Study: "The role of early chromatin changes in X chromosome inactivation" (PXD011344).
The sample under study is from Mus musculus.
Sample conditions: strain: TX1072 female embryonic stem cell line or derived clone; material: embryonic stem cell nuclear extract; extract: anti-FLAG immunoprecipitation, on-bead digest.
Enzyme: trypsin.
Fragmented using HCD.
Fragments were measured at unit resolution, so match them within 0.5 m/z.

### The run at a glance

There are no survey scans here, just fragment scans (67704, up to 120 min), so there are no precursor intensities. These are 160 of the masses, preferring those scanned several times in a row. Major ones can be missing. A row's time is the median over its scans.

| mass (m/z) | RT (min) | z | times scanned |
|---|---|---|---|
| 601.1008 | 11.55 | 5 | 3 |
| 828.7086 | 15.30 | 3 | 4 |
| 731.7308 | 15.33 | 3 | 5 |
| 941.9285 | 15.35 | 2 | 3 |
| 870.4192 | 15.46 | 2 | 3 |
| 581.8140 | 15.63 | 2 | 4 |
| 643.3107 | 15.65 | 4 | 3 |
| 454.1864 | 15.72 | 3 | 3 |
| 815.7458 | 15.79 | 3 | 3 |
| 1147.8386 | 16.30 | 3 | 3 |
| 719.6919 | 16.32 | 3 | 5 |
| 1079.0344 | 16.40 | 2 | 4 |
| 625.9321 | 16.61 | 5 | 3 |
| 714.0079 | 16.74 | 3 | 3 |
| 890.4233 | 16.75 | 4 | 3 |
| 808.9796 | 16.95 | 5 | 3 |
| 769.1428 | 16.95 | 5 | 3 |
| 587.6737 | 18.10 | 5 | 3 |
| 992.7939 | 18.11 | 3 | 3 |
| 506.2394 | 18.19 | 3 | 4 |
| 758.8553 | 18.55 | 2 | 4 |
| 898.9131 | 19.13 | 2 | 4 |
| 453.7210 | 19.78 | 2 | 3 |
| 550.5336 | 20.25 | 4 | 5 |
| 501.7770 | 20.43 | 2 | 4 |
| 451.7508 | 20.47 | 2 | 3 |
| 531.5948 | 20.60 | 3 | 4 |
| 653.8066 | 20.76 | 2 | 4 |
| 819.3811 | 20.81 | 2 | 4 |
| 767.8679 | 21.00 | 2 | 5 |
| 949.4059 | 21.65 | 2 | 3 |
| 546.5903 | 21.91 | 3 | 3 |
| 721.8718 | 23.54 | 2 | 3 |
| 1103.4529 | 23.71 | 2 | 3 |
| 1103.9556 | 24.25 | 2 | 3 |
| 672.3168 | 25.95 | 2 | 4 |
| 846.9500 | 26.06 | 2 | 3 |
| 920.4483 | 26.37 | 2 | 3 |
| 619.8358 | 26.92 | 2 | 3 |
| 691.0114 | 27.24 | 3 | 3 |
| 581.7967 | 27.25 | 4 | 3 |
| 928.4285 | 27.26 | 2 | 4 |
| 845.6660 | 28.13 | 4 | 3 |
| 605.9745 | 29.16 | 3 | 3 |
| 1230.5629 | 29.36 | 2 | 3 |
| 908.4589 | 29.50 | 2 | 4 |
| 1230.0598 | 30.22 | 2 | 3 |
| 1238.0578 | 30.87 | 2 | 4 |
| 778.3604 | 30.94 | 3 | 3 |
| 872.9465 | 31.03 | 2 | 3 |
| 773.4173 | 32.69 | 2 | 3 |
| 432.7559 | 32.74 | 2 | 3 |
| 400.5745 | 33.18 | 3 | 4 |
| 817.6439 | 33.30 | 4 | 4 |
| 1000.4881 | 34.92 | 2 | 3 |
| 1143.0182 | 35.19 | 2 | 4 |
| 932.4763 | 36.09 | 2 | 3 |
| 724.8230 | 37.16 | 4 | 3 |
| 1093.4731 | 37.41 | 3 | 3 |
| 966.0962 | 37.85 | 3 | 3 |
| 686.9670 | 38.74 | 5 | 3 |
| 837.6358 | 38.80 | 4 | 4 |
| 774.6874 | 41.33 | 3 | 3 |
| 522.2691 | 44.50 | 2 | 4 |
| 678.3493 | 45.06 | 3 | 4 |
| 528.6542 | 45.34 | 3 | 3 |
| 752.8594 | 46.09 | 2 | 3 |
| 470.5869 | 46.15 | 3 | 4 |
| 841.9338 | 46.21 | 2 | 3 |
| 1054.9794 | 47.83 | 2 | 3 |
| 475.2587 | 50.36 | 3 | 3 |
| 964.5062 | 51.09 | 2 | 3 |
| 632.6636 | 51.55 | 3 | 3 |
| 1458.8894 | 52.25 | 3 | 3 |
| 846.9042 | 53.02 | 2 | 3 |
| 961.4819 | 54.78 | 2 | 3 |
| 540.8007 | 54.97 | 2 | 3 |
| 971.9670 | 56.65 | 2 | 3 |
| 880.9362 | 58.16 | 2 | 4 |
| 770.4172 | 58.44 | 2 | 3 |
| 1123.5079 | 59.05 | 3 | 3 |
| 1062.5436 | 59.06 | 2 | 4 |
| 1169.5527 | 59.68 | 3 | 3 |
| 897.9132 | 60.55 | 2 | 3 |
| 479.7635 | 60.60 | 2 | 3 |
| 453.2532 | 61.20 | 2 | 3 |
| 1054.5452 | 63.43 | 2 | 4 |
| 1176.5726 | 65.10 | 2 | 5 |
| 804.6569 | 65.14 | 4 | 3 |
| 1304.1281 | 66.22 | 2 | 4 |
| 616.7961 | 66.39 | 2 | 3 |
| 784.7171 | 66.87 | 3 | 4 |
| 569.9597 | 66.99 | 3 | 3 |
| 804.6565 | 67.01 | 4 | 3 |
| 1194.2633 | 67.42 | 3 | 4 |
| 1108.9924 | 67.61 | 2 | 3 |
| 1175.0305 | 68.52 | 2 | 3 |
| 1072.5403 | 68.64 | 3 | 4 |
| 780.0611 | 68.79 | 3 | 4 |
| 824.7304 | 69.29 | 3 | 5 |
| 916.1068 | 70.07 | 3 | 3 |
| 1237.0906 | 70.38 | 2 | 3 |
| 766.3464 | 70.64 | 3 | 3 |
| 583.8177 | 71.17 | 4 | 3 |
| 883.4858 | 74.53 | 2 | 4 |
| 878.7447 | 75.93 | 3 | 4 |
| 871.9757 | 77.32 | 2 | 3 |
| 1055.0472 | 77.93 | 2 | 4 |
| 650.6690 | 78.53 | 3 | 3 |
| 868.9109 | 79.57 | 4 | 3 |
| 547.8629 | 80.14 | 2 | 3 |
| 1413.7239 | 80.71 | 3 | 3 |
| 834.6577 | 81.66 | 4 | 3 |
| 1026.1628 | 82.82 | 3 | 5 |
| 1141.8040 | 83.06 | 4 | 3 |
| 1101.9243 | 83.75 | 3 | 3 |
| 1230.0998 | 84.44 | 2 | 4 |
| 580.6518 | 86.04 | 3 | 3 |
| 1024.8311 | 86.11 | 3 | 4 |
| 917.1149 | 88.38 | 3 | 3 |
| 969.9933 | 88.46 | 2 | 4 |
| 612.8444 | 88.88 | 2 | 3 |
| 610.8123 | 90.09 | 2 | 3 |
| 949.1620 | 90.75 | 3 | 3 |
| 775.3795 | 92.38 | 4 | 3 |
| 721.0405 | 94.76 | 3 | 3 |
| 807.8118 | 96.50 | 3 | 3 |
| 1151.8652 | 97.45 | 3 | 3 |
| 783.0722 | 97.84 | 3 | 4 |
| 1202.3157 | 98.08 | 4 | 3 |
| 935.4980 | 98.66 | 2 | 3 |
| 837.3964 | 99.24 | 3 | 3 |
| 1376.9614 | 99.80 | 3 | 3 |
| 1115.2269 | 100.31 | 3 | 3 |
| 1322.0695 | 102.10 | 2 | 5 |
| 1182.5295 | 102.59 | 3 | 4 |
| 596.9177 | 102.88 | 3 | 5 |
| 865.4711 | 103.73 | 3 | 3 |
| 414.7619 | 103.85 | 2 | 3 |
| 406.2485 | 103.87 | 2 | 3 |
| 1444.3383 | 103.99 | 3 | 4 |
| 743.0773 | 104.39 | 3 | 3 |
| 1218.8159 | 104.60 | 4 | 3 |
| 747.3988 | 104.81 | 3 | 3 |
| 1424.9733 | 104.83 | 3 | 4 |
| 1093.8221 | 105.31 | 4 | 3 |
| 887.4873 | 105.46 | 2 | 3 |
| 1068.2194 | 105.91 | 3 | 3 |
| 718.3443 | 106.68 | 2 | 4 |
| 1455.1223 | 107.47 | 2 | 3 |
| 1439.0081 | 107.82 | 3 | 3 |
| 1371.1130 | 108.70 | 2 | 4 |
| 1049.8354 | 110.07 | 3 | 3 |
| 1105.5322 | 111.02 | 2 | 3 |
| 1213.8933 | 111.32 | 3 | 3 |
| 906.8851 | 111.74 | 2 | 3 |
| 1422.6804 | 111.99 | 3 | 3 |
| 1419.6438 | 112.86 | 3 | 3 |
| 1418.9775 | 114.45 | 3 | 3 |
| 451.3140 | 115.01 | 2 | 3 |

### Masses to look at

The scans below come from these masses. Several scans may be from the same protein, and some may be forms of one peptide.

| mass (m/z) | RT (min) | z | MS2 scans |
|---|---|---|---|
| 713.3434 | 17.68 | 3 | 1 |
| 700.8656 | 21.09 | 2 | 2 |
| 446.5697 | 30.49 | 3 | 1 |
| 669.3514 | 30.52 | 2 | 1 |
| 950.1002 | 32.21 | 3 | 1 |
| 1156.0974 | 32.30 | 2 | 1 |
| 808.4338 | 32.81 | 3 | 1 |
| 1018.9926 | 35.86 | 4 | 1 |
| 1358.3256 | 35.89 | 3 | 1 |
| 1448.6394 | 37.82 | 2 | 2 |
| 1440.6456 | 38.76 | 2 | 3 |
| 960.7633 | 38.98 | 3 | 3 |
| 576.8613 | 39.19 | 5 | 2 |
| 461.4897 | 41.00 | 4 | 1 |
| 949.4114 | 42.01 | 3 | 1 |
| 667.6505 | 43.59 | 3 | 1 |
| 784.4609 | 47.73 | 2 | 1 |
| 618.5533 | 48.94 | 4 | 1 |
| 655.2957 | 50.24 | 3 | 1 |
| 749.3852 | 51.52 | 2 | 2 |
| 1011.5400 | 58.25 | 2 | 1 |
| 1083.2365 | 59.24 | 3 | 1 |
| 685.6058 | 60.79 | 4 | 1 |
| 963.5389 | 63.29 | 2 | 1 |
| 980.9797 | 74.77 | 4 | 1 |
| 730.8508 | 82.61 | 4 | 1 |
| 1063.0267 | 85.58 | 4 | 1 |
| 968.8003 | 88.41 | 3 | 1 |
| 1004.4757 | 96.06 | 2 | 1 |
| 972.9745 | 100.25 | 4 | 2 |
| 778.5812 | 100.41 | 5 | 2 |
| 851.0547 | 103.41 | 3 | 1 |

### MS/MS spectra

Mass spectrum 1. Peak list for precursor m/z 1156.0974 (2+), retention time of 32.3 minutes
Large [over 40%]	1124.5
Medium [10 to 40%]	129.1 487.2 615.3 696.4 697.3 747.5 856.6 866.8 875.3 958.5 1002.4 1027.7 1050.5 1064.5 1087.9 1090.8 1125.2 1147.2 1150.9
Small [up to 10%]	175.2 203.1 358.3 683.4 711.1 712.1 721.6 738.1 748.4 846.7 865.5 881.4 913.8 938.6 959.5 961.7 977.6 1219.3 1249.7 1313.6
Top candidate: HGYEKPTPIQTQAIPAIM[Oxidation]SGR - 90%
Peak identities: y1+ 175.2, y7+ 747.5, y18++ 977.6, y20++ 1087.9, b3+ 358.3, b4+ 487.2, b5+ 615.3, precursor-H2O++ 1147.2, y7+ iso1 748.4

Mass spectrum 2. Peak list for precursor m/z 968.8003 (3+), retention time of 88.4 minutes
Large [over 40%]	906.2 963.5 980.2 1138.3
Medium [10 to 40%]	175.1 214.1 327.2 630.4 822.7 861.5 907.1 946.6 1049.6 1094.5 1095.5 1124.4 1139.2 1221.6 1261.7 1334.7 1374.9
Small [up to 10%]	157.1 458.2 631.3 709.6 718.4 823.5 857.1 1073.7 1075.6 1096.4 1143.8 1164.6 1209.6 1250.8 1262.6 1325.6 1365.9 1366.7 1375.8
Top candidate: RVTYVVLDEADRMFDMGFEPQVMR - 99%
Peak identities: y1+ 175.1, y5+ 630.4, y8+ 963.5, y9+ 1094.5, y10+ 1209.6, y13++ 822.7, y16++ 980.2, y19++ 1143.8, y22++ 1325.6, y23++ 1374.9, b6+ 718.4, b8+ 946.6, b9+ 1075.6, b11+ 1261.7, b12++ 709.6, b15++ 906.2, b18++ 1073.7, b19++ 1138.3, b21++ 1250.8, y1-H2O+ 157.1, b23++ or y23-H2O++ 1365.9, y9+ iso1 1095.5, b11+ iso1 1262.6

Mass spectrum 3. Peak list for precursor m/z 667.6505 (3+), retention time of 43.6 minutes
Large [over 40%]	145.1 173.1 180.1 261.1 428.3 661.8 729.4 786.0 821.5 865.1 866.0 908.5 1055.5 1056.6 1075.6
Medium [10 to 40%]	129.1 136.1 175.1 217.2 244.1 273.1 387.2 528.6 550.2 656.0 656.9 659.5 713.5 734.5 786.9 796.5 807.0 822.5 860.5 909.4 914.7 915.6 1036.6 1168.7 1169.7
Top candidate: SGQSALCDALFSSQSSKER - 99%
Peak identities: y1+ 175.1, y6+ 734.5, y8+ 908.5, y9+ 1055.5, y9++ 528.6, y10+ 1168.7, y13++ 729.4, y14++ 786.0, y16++ 865.1, b2+ 145.1, b3+ 273.1, y7+ or y15++ 821.5, precursor-H2O+++ 661.8, y8+ iso1 909.4, y9+ iso1 1056.6, y10+ iso1 1169.7

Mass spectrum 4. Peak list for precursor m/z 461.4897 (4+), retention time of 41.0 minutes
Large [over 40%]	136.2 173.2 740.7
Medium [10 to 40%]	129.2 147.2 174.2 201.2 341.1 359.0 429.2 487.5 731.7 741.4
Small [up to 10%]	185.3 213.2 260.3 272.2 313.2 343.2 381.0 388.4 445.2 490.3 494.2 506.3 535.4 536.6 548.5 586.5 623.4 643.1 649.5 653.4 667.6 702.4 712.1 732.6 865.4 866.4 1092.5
Top candidate: no reliable match

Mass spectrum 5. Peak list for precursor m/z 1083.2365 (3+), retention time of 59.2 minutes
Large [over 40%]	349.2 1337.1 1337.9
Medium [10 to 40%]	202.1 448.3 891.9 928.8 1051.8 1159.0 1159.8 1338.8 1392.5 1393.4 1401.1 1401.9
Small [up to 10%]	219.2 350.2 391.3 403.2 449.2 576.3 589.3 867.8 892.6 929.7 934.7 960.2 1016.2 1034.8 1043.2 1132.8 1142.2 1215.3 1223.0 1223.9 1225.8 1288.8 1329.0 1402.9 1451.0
Top candidate: SNFVQPMQGEVIR[Dimethyl]PPLTTPAHTTQPTPFK - 30%
Peak identities: y3+ 391.3, y5+ 589.3, y16++ 867.8, y21++ 1159.0, y22++ 1223.0, y24++ 1337.1, y24+++ 891.9, y25++ 1401.1, b2+ 202.1, b3+ 349.2, b4+ 448.3, b5+ 576.3, b28+++ 1034.8, b3+ iso1 350.2, b4+ iso1 449.2

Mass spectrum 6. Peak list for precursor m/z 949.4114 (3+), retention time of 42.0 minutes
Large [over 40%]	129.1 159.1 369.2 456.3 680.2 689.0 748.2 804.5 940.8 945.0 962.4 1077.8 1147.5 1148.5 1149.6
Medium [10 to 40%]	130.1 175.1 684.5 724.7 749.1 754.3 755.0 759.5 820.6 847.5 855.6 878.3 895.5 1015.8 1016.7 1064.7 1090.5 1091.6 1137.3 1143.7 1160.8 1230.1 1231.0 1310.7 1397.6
Top candidate: WSDSSKQDDSPSGASYGQDYDLSPPR at M+1 - 99%
Peak identities: y1+ 175.1, y3+ 369.2, y4+ 456.3, y6+ 684.5, y7+ 847.5, y8+ 962.4, y9+ 1090.5, y10+ 1147.5, y11+ 1310.7, y12+ 1397.6, y16++ 855.6, y20++ 1077.8, b14++ 724.7, b17++ 878.3, y14-H2O++ 754.3, b15-H2O++ 759.5, b23-H2O++ 1230.1, immonium W 159.1, y10+ iso1 1148.5

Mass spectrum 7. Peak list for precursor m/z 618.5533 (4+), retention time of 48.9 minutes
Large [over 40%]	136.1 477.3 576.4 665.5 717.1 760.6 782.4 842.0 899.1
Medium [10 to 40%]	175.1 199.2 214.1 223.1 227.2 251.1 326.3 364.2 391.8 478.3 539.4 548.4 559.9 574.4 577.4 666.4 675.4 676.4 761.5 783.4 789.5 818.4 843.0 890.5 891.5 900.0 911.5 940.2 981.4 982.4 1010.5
Top candidate: HLILVVNYSCPNHYEDYVHR - 99%
Peak identities: y1+ 175.1, y4+ 574.4, y6+ 818.4, y7+ 981.4, y8++ 559.9, y10++ 665.5, y11++ 717.1, y12++ 760.6, y13++ 842.0, y14++ 899.1, b2+ 251.1, b3+ 364.2, b4+ 477.3, b5+ 576.4, b6+ 675.4, b7+ 789.5, a2+ 223.1, a5+ 548.4, immonium Y 136.1, b4+ iso1 478.3, b5+ iso1 577.4, y7+ iso1 982.4

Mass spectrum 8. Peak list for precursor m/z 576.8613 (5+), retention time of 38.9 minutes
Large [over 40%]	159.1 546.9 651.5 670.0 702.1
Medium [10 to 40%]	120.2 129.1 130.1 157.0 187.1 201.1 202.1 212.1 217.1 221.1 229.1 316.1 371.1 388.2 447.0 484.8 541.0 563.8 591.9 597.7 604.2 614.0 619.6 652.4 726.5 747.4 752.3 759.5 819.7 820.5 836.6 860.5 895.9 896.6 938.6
Top candidate: SNWEAGNTFTC[Dioxidation]SVLHEGLHNHHTEK - 35%
Peak identities: y5+ 651.5, y11++ 670.0, y12++ 726.5, y12+++ 484.8, y14++ 819.7, y14+++ 546.9, y15+++ 591.9, b2+ 202.1, b3+ 388.2, b8+ 860.5, y1-H2O+ 129.1, y1-NH3+ 130.1, y6-H2O+ 747.4, b3-NH3+ 371.1, b16-H2O++ 895.9, immonium F 120.2, immonium W 159.1, y5+ iso1 652.4

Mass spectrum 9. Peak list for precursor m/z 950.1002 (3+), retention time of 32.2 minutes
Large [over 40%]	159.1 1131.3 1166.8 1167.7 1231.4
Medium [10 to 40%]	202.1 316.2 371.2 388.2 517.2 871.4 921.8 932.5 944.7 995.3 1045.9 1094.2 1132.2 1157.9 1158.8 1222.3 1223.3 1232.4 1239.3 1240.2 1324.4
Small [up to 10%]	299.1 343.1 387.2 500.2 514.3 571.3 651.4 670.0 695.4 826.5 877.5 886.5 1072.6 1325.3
Top candidate: SNWEAGNTFTCSVLHEGLHNHHTEK - 99%
Peak identities: y4+ 514.3, y5+ 651.4, y9+ 1072.6, y11++ 670.0, y15++ 871.4, y16++ 921.8, y17++ 995.3, y18++ 1045.9, y20++ 1131.3, y21++ 1166.8, y22++ 1231.4, y23++ 1324.4, b2+ 202.1, b3+ 388.2, b4+ 517.2, b19+++ 695.4, y22-H2O++ 1222.3, b3-NH3+ 371.2, b4-NH3+ 500.2, b5-NH3+ 571.3, immonium W 159.1

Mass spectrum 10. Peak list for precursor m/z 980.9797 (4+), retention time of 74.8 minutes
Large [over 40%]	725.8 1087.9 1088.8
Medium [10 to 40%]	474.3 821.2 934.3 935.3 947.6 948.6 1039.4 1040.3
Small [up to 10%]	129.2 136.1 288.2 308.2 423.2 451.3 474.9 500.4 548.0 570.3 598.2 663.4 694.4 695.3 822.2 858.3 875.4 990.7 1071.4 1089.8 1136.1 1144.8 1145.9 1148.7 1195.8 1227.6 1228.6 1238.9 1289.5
Top candidate: GDDYFNYNVQQTSTNPPLPEPGYFTKPPLVAHASR - 90%
Peak identities: y9+ 947.6, y9++ 474.3, y15++ 821.2, y17++ 934.3, y18++ 990.7, y19++ 1039.4, y20++ 1087.9, y20+++ 725.8, y21++ 1144.8, y23++ 1238.9, y24++ 1289.5, b3+ 288.2, b4+ 451.3, b5+ 598.2, b7+ 875.4, b6-H2O+ 694.4, b7-NH3+ 858.3, b9-NH3+ 1071.4, a4+ 423.2, a5+ 570.3, immonium Y 136.1, y9+ iso1 948.6

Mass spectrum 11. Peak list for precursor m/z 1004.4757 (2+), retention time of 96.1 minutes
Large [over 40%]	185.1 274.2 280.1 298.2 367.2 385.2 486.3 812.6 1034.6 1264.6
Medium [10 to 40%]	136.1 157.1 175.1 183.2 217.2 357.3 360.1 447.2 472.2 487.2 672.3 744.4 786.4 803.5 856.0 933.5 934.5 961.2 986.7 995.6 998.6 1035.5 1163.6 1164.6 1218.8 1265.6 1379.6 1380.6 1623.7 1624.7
Top candidate: SPLSPFDTETFNWPDVR - 99%
Peak identities: y1+ 175.1, y2+ 274.2, y4+ 486.3, y5+ 672.3, y6+ 786.4, y7+ 933.5, y8+ 1034.6, y9+ 1163.6, y10+ 1264.6, y11+ 1379.6, y13+ 1623.7, y13++ 812.6, y14++ 856.0, y16++ 961.2, b2+ 185.1, b3+ 298.2, b4+ 385.2, b7+ 744.4, y13-H2O++ 803.5, b3-H2O+ 280.1, b4-H2O+ 367.2, a2+ 157.1, a4+ 357.3, precursor-H2O++ 995.6, y4+ iso1 487.2, y7+ iso1 934.5, y8+ iso1 1035.5, y9+ iso1 1164.6, y10+ iso1 1265.6, y11+ iso1 1380.6, y13+ iso1 1624.7

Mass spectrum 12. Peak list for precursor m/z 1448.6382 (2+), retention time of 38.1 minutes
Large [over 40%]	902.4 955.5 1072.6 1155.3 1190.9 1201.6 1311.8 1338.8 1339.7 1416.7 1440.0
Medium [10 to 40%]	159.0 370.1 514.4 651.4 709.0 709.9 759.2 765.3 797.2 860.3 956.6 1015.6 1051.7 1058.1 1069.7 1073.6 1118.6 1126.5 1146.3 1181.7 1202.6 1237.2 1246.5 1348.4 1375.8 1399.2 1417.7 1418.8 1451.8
Compared with scan 9, the neutral mass is about 47.98 Da heavier. Shared peaks include that scan's y4+, y5+ and y9+. Shifted by that mass, divided by the ion's charge: that scan's y18++ to 1069.7, y20++ to 1155.3, y21++ to 1190.9, y23++ to 1348.4.
Top candidate: SNWEAGNTFTC[Trioxidation]SVLHEGLHNHHTEK - 80%
Peak identities: y4+ 514.4, y5+ 651.4, y6+ 765.3, y7+ 902.4, y8+ 1015.6, y9+ 1072.6, y10+ 1201.6, y11+ 1338.8, y12+ 1451.8, y18++ 1069.7, y19++ 1126.5, y20++ 1155.3, y21++ 1190.9, y23++ 1348.4, b7+ 759.2, b8+ 860.3, b24++ 1375.8, y20-H2O++ 1146.3, y21-H2O++ 1181.7, b3-H2O+ 370.1, precursor-H2O++ 1440.0, immonium W 159.0, y9+ iso1 1073.6, y10+ iso1 1202.6, y11+ iso1 1339.7

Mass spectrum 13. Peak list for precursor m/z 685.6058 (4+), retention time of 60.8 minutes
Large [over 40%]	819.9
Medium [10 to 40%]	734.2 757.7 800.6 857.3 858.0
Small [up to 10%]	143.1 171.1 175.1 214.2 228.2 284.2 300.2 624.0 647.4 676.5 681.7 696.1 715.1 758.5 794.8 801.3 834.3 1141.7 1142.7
Top candidate: GLLGEAGGSEAREGAEQLRAELLQER - 90%
Peak identities: y1+ 175.1, y16+++ 624.0, y19+++ 715.1, y22+++ 800.6, y23+++ 819.9, y24+++ 857.3, b2+ 171.1, b3+ 284.2, a2+ 143.1, b16-H2O++ or y20+++ 734.2

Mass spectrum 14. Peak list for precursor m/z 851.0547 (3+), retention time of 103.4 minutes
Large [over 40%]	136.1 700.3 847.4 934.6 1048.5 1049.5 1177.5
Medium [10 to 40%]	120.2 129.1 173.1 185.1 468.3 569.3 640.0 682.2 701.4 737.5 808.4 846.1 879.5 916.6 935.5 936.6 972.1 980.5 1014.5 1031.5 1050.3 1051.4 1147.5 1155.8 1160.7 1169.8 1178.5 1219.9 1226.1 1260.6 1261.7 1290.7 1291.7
Top candidate: not identified

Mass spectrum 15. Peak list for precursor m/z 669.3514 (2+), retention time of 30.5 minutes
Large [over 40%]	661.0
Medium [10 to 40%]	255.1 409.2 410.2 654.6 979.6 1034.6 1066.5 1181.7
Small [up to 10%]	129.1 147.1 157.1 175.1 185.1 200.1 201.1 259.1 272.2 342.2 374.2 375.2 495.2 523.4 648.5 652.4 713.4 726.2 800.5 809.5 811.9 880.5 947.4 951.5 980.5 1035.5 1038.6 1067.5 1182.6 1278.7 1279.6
Top candidate: RFSFSPSAVSPR - 99%
Peak identities: y1+ 175.1, y2+ 272.2, y7+ 713.4, y8+ 800.5, y10+ 1034.6, y11+ 1181.7, b7+ 809.5, b8+ 880.5, b9+ 979.6, b10+ 1066.5, y1-H2O+ 157.1, y2-NH3+ 255.1, y3-NH3+ 342.2, b3-NH3+ 374.2, a1+ 129.1, a9+ 951.5, a10+ 1038.6, b9+ iso1 980.5, y10+ iso1 1035.5, b10+ iso1 1067.5, y11+ iso1 1182.6

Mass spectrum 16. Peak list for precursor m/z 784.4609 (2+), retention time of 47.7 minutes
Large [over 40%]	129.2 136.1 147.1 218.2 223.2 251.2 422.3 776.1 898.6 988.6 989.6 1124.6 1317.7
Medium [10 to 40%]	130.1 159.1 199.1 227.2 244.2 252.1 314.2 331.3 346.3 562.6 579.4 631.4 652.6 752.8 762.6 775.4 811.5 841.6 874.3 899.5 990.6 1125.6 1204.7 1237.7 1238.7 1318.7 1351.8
Top candidate: RNVLSGAISPELIAK - 90%
Peak identities: y1+ 147.1, y2+ 218.2, y3+ 331.3, b8+ 811.5, b9+ 898.6, b11+ 1124.6, b12+ 1237.7, y3-NH3+ 314.2, a1+ 129.2, precursor-H2O++ 775.4, b9+ iso1 899.5, b11+ iso1 1125.6, b12+ iso1 1238.7

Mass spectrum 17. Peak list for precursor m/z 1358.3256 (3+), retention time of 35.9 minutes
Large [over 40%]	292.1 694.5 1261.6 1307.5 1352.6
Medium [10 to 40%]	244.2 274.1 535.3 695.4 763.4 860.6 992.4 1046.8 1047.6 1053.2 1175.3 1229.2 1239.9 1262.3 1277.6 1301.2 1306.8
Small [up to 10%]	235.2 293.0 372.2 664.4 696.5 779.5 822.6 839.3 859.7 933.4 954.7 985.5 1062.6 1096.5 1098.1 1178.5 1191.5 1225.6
Top candidate: GPHPSSTVGLEEDSGKESSSPVALKGQGQGFQASAEYQPK at M+1 - 85%
Peak identities: y2+ 244.2, y3+ 372.2, y4+ 535.3, y5+ 664.4, y7+ 822.6, y11+ 1225.6, y18++ 954.7, y21++ 1096.5, b3+ 292.1, b8+ 763.4, b10+ 933.4, b11+ 1062.6, b12+ 1191.5, b24++ 1175.3, b3-H2O+ 274.1, y38+++ or b13+ 1306.8

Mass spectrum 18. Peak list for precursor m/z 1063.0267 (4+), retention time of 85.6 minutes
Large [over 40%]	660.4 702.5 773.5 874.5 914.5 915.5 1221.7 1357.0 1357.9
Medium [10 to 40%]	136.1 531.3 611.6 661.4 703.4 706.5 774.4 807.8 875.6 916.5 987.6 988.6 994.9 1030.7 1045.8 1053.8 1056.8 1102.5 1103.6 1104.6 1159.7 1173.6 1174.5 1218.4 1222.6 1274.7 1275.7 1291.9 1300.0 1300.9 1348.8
Top candidate: RLGDGEASQPPLPESPPQSQLNGGDALYVTADLTLENNQR at M+1 - 80%; or RLGDGEASQPPLPESPPQSQLN[Deamidated]GGDALYVTADLTLENNQR - 5%
Peak identities, taking the likeliest candidate: y4+ 531.3, y5+ 660.4, y6+ 773.5, y7+ 874.5, y8+ 987.6, y9+ 1102.5, y10+ 1173.6, y11+ 1274.7, y25++ 1357.9, b9+ 914.5, b12+ 1221.7, b12++ 611.6, b27++ 1357.0, b26++ or y24-H2O++ 1300.0, immonium Y 136.1, y5+ iso1 661.4, y6+ iso1 774.4, y7+ iso1 875.6, b9+ iso1 915.5, y9+ iso1 1103.6, y10+ iso1 1174.5, b12+ iso1 1222.6, y11+ iso1 1275.7

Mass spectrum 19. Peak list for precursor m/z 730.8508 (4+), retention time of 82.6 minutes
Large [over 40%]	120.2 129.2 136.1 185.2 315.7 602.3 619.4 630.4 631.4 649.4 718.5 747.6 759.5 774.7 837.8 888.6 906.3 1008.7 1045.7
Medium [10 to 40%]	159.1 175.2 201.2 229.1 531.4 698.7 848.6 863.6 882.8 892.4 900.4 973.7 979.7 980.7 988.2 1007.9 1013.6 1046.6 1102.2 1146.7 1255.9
Relative to scan 2, this peptide measures about 16.00 Da heavier. The peaks in common include that scan's b6+, b15++, y1+ and y5+. Shifted by that mass, divided by the ion's charge: scan 2's y16++ to 988.2.
Top candidate: RVTYVVLDEADRMFDM[Oxidation]GFEPQVMR - 85%; or RVTYVVLDEADRM[Oxidation]FDMGFEPQVMR - 10%
Peak identities, taking the likeliest candidate: y1+ 175.2, y5+ 630.4, y6+ 759.5, y16++ 988.2, y17++ 1045.7, y18++ 1102.2, b5+ 619.4, b6+ 718.5, b10+ 1146.7, b14++ 848.6, b15++ 906.3, b16++ 979.7, b17++ 1007.9, a1+ 129.2, immonium F 120.2, immonium Y 136.1, y5+ iso1 631.4

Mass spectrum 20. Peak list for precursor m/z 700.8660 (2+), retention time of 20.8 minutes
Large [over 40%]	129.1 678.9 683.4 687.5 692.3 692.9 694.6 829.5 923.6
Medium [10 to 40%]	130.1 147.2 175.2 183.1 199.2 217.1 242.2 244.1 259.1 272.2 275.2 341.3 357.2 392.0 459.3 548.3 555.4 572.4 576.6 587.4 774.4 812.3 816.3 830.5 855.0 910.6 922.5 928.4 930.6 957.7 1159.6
Top candidate: unassigned

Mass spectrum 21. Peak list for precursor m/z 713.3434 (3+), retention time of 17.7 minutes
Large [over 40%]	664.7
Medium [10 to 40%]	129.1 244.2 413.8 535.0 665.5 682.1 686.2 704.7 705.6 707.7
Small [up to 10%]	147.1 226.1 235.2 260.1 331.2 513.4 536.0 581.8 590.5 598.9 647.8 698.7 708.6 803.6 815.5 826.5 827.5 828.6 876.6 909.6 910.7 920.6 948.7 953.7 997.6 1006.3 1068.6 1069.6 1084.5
Top candidate: FDFDVSDDKQLPCLVGDPK - 70%
Peak identities: y1+ 147.1, y2+ 244.2, y8+ 828.6, y18+++ 664.7, b7+ 826.5, b7++ 413.8, b12++ 704.7, y1-H2O+ 129.1, b14-H2O++ 803.6, a2+ 235.2, precursor-H2O+++ 707.7

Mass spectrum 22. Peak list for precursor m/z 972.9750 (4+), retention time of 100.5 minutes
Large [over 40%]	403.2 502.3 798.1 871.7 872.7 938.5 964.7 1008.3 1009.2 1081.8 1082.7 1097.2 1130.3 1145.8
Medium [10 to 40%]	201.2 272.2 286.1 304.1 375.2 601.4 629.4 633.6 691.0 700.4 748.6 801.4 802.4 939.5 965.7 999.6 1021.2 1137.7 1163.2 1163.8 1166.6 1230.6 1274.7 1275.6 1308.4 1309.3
Top candidate: VTCVVVDISKDDPEVQFSWFVDDVEVHTAQTQPR - 99%
Peak identities: y2+ 272.2, y5+ 629.4, y6+ 700.4, y7+ 801.4, y8+ 938.5, y10+ 1166.6, y11++ 633.6, y12++ 691.0, y13++ 748.6, y14++ 798.1, y15++ 871.7, y16++ 964.7, y17++ 1008.3, y18++ 1081.8, y19++ 1145.8, y22++ 1308.4, y26+++ 1021.2, y28+++ 1097.2, y30+++ 1163.2, y32+++ 1230.6, b2+ 201.2, b3+ 304.1, b4+ 403.2, b5+ 502.3, b6+ 601.4, b12+ 1274.7, b3-H2O+ 286.1, a4+ 375.2, b30+++ or y29+++ 1130.3, y7+ iso1 802.4, y8+ iso1 939.5, b12+ iso1 1275.6

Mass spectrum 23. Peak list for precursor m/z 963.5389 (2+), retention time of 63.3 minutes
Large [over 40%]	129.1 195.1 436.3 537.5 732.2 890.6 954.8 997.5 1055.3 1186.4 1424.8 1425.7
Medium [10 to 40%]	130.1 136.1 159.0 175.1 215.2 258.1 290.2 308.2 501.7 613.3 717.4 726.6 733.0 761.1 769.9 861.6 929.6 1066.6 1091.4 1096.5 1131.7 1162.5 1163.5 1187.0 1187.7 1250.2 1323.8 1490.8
Top candidate: HGLQPALLVHWAQSLQK - 99%
Peak identities: y8+ 997.5, y9+ 1096.5, y13+ 1490.8, b2+ 195.1, b3+ 308.2, b4+ 436.3, b7+ 717.4, b9+ 929.6, b10+ 1066.6, b12+ 1323.8, b13++ 726.6, b14++ 769.9, b16++ 890.6, y1-H2O+ 129.1, y2-NH3+ 258.1, b3-H2O+ 290.2, precursor-H2O++ 954.8, immonium W 159.0

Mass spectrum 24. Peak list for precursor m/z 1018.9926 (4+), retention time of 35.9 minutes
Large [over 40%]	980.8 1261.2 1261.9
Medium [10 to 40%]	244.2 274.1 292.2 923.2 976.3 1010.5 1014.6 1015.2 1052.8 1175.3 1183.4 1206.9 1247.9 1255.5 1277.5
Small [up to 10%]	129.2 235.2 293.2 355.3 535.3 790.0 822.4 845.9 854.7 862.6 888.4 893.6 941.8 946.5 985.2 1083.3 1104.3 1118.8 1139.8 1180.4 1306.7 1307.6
Top candidate: GPHPSSTVGLEEDSGKESSSPVALKGQGQGFQASAEYQPK at M+1 - 55%; or GPHPSSTVGLEEDSGKESSSPVALKGQGQGFQ[Deamidated]ASAEYQPK - 10%; or GPHPSSTVGLEEDSGKESSSPVALKGQGQ[Deamidated]GFQASAEYQPK - 10%; or GPHPSSTVGLEEDSGKESSSPVALKGQ[Deamidated]GQGFQASAEYQPK - 10%
Peak identities, taking the likeliest candidate: y2+ 244.2, y4+ 535.3, y7+ 822.4, y8+ 893.6, y16++ 862.6, y20++ 1052.8, y22++ 1139.8, y23++ 1183.4, y24++ 1247.9, y27+++ 923.2, y32+++ 1104.3, y37+++ 1261.2, b3+ 292.2, b16++ 790.0, b17++ 854.7, b19++ 941.8, b20++ 985.2, b22++ 1083.3, b23++ 1118.8, b24++ 1175.3, y1-H2O+ 129.2, y3-NH3+ 355.3, b3-H2O+ 274.1, b20-H2O++ 976.3, precursor-H2O++++ 1014.6

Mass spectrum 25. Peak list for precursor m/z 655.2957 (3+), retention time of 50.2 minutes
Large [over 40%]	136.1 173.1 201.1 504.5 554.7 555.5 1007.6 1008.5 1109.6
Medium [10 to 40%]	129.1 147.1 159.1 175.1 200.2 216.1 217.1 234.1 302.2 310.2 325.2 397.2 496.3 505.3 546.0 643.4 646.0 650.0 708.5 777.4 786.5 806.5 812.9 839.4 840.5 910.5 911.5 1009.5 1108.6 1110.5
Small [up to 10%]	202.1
Top candidate: NTQPIM[Oxidation]D[Dehydrated]TDGSYFVYSK - 20%; or NTQPIM[Oxidation]DTD[Dehydrated]GSYFVYSK - 20%; or NTQPIM[Oxidation]DTDGS[Dehydrated]YFVYSK - 20%; or NTQPIM[Oxidation]DT[Dehydrated]DGSYFVYSK - 15%
Peak identities, taking the likeliest candidate: y1+ 147.1, y2+ 234.1, y3+ 397.2, y4+ 496.3, y5+ 643.4, y6+ 806.5, b2+ 216.1, y1-H2O+ 129.1, y2-NH3+ 217.1, immonium Y 136.1

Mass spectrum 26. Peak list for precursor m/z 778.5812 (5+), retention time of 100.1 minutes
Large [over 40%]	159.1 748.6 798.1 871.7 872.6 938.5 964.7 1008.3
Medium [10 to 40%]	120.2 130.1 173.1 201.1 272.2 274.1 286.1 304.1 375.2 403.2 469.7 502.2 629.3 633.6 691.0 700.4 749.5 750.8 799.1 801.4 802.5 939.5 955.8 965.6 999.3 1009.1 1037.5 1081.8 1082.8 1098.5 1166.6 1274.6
Same neutral mass as scan 22, in a different charge state and at about the same time. The peaks in common include scan 22's y11++, y12++, y13++, y14++, y15++, y16++, y17++ and y18++.
Top candidate: VTCVVVDISKDDPEVQFSWFVDDVEVHTAQTQPR - 99%
Peak identities: y2+ 272.2, y5+ 629.3, y6+ 700.4, y7+ 801.4, y8+ 938.5, y8++ 469.7, y9+ 1037.5, y10+ 1166.6, y11++ 633.6, y12++ 691.0, y13++ 748.6, y14++ 798.1, y15++ 871.7, y16++ 964.7, y17++ 1008.3, y18++ 1081.8, b2+ 201.1, b3+ 304.1, b4+ 403.2, b5+ 502.2, b12+ 1274.6, b14++ 750.8, b3-H2O+ 286.1, a2+ 173.1, a4+ 375.2, immonium F 120.2, immonium W 159.1, y7+ iso1 802.5, y8+ iso1 939.5

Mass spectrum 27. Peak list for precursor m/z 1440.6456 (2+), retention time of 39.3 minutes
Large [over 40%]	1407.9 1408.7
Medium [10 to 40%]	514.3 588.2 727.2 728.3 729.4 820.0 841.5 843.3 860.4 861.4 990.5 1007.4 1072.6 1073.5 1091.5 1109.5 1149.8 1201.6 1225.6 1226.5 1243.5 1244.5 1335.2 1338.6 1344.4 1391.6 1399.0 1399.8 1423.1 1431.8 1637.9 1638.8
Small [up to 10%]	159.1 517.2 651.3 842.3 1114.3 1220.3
Top candidate: SNWEAGNTFTC[Dioxidation]SVLHEGLHNHHTEK - 40%
Peak identities: y4+ 514.3, y5+ 651.3, y9+ 1072.6, y10+ 1201.6, y11+ 1338.6, y14+ 1637.9, b4+ 517.2, b5+ 588.2, b8+ 860.4, b9+ 1007.4, b11+ 1243.5, y19-H2O++ 1109.5, b8-NH3+ 843.3, b9-NH3+ 990.5, b10-NH3+ 1091.5, b11-H2O+ 1225.6, b11-NH3+ 1226.5, precursor-H2O++ 1431.8, immonium W 159.1, b8+ iso1 861.4, y9+ iso1 1073.5, y14+ iso1 1638.8

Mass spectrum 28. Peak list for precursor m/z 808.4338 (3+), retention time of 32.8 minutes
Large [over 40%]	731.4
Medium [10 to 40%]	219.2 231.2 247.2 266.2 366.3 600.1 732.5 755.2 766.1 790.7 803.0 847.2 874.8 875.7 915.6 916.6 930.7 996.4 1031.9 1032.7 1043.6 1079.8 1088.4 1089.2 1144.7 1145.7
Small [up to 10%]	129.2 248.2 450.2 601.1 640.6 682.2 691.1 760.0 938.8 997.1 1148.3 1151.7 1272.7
Top candidate: KHGYEKPTPIQTQAIPAIMSGR - 90%
Peak identities: y4+ 450.2, y7+ 731.4, y7++ 366.3, y9+ 915.6, y10+ 1043.6, y11+ 1144.7, y12+ 1272.7, y20++ 1079.8, y21++ 1148.3, y21+++ 766.1, b2+ 266.2, b10+ 1151.7, b11++ 640.6, b12++ 691.1, b13++ 755.2, b14++ 790.7, b15++ 847.2, y7+ iso1 732.5, y9+ iso1 916.6, y11+ iso1 1145.7

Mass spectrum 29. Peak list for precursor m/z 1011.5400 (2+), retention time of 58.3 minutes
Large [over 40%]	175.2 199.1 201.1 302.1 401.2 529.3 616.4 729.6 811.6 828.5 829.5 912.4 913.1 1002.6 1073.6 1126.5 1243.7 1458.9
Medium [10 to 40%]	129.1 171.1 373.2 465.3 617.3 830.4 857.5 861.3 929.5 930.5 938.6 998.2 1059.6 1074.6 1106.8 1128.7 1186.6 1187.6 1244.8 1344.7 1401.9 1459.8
Top candidate: VVCVYGGTGISEQIAELKR - 99%
Peak identities: y1+ 175.2, y5+ 616.4, y7+ 857.5, y9+ 1073.6, y10+ 1186.6, y11+ 1243.7, y12+ 1344.7, y13+ 1401.9, y14+ 1458.9, y15++ 811.6, y16++ 861.3, y17++ 912.4, b2+ 199.1, b3+ 302.1, b4+ 401.2, a2+ 171.1, a4+ 373.2, y6+ or y14++ 729.6, precursor-H2O++ 1002.6, y9+ iso1 1074.6, y10+ iso1 1187.6, y11+ iso1 1244.8, y14+ iso1 1459.8

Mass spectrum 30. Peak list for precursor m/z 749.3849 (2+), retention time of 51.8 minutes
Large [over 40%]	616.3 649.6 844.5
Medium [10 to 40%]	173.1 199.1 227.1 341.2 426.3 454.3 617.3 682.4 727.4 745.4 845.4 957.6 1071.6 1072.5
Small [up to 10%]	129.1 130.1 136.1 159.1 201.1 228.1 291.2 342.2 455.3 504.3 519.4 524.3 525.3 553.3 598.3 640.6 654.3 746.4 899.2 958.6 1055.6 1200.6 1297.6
Top candidate: SLPENIVEPPMSGK - 99%
Peak identities: y3+ 291.2, y5+ 519.4, y6+ 616.3, y7+ 745.4, y8+ 844.5, y9+ 957.6, y10+ 1071.6, y11+ 1200.6, y12+ 1297.6, y12++ 649.6, b2+ 201.1, b6+ 654.3, y1-H2O+ 129.1, y6-H2O+ 598.3, y7-H2O+ 727.4, b5-NH3+ 524.3, a2+ 173.1, y6+ iso1 617.3, y7+ iso1 746.4, y8+ iso1 845.4, y9+ iso1 958.6, y10+ iso1 1072.5

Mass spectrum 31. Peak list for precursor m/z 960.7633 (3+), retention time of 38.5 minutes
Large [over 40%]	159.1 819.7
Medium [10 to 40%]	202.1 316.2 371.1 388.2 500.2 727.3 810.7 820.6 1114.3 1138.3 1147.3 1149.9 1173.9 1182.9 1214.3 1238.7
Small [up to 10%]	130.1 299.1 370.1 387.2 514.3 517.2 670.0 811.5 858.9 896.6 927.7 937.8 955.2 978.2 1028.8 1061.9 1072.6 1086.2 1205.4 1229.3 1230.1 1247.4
Top candidate: SNWEAGNTFTC[Dioxidation]SVLHEGLHNHHTEK - 35%
Peak identities: y4+ 514.3, y9+ 1072.6, y11++ 670.0, y14++ 819.7, y16++ 937.8, y18++ 1061.9, y20++ 1147.3, y21++ 1182.9, y22++ 1247.4, b2+ 202.1, b3+ 388.2, b4+ 517.2, y1-NH3+ 130.1, y14-H2O++ 810.7, y20-H2O++ 1138.3, b3-H2O+ 370.1, b3-NH3+ 371.1, b4-NH3+ 500.2, y21-H2O++ or y21-NH3++ 1173.9, immonium W 159.1

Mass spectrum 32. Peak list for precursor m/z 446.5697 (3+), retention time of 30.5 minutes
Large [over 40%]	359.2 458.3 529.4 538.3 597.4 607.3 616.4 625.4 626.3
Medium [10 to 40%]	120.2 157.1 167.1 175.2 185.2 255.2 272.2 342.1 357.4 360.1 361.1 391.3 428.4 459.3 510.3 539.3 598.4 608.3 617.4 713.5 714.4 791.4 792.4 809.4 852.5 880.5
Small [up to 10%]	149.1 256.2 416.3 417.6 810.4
The same neutral mass as scan 15, at another charge and at about the same time. Shared peaks include that scan's b7+, b8+, y1+, y2+ and y7+.
Top candidate: RFSFSPSAVSPR - 99%
Peak identities: y1+ 175.2, y2+ 272.2, y3+ 359.2, y4+ 458.3, y5+ 529.4, y6+ 616.4, y7+ 713.5, y7++ 357.4, b3+ 391.3, b4+ 538.3, b5+ 625.4, b7+ 809.4, b8+ 880.5, y1-H2O+ 157.1, y2-NH3+ 255.2, y3-NH3+ 342.1, b5-H2O+ 607.3, b7-H2O+ 791.4, a5+ 597.4, immonium F 120.2, y4+ iso1 459.3, b4+ iso1 539.3, y6+ iso1 617.4, y7+ iso1 714.4

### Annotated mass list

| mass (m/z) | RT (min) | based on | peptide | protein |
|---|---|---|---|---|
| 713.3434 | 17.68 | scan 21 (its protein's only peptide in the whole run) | FDFDVSDDKQLPCLVGDPK (uncertain) | Cyp17a1, if the peptide is right (rests on one peptide) |
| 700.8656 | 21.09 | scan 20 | no label | - |
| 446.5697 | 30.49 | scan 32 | RFSFSPSAVSPR | Plekhg3 |
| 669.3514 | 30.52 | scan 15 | RFSFSPSAVSPR | Plekhg3 |
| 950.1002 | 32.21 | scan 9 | SNWEAGNTFTCSVLHEGLHNHHTEK | Ighg1 |
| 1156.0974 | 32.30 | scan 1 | HGYEKPTPIQTQAIPAIM[Oxidation]SGR | Ddx46 |
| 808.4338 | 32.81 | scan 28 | KHGYEKPTPIQTQAIPAIMSGR | Ddx46 |
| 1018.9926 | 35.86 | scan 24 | GPHPSSTVGLEEDSGKESSSPVALKGQGQGFQASAEYQPK at M+1 (modification uncertain) | Plekhg3 |
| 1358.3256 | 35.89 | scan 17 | GPHPSSTVGLEEDSGKESSSPVALKGQGQGFQASAEYQPK at M+1 | Plekhg3 |
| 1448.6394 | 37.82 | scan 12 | SNWEAGNTFTC[Trioxidation]SVLHEGLHNHHTEK (uncertain) | Ighg1, if the peptide is right |
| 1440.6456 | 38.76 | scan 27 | SNWEAGNTFTC[Dioxidation]SVLHEGLHNHHTEK (only a guess) | Ighg1, if the peptide is right |
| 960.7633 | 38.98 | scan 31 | SNWEAGNTFTC[Dioxidation]SVLHEGLHNHHTEK (only a guess) | Ighg1, if the peptide is right |
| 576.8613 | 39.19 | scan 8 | SNWEAGNTFTC[Dioxidation]SVLHEGLHNHHTEK (only a guess) | Ighg1, if the peptide is right |
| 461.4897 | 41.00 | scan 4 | no label | - |
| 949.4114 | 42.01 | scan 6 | WSDSSKQDDSPSGASYGQDYDLSPPR at M+1 | Cdk12 |
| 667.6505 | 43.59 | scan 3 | SGQSALCDALFSSQSSKER | Ranbp2 |
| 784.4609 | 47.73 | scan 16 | RNVLSGAISPELIAK | Tcea3 |
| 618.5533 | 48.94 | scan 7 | HLILVVNYSCPNHYEDYVHR | Ddx46 |
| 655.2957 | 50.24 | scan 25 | NTQPIM[Oxidation]D[Dehydrated]TDGSYFVYSK (only a guess) | Ighg1 (or a close relative), if the peptide is right |
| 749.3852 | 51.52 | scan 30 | SLPENIVEPPMSGK | Plekhg3 |
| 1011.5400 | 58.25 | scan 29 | VVCVYGGTGISEQIAELKR | Ddx46 |
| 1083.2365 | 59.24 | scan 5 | SNFVQPMQGEVIR[Dimethyl]PPLTTPAHTTQPTPFK (only a guess) | Ranbp2, if the peptide is right |
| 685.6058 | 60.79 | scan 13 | GLLGEAGGSEAREGAEQLRAELLQER | N4bp3 |
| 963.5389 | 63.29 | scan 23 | HGLQPALLVHWAQSLQK | Ranbp2 |
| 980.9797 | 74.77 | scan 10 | GDDYFNYNVQQTSTNPPLPEPGYFTKPPLVAHASR | Ranbp2 |
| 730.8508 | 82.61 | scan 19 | RVTYVVLDEADRMFDM[Oxidation]GFEPQVMR (site uncertain) | Ddx46 |
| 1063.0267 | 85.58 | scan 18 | RLGDGEASQPPLPESPPQSQLNGGDALYVTADLTLENNQR at M+1 (uncertain) | Plekhg3 |
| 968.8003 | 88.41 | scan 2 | RVTYVVLDEADRMFDMGFEPQVMR | Ddx46 |
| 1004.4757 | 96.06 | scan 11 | SPLSPFDTETFNWPDVR | Plekhg3 |
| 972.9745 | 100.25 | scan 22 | VTCVVVDISKDDPEVQFSWFVDDVEVHTAQTQPR | Ighg1 |
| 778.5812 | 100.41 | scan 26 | VTCVVVDISKDDPEVQFSWFVDDVEVHTAQTQPR | Ighg1 |
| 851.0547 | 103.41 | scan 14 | no label | - |

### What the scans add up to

- Scans 1, 2, 7, 19, 28 and 29: 5 peptides of Probable ATP-dependent RNA helicase DDX46 (Ddx46, Q569Z5). These scans cover residues 389-410, 476-494, 522-545 and 687-706 of its 1032 residues.
- Scans 3, 10 and 23: 3 peptides of E3 SUMO-protein ligase RanBP2 (Ranbp2, Q9ERU9). These scans cover residues 380-398, 568-584 and 957-991 of its 3053 residues. Scan 5 may belong here too.
- Scans 9, 22 and 26: 2 peptides of Ig gamma-1 chain C region, membrane-bound form (Ighg1, P01869). These scans cover residues 136-169 and 292-316 of its 393 residues. Scans 8, 12, 25, 27 and 31 may belong here too.
- Scans 11, 15, 17, 18, 24, 30 and 32: 5 peptides of Pleckstrin homology domain-containing family G member 3 (Plekhg3, Q4VAC9). These scans cover residues 1132-1143, 1155-1171, 1201-1214, 1226-1265 and 1272-1311 of its 1341 residues.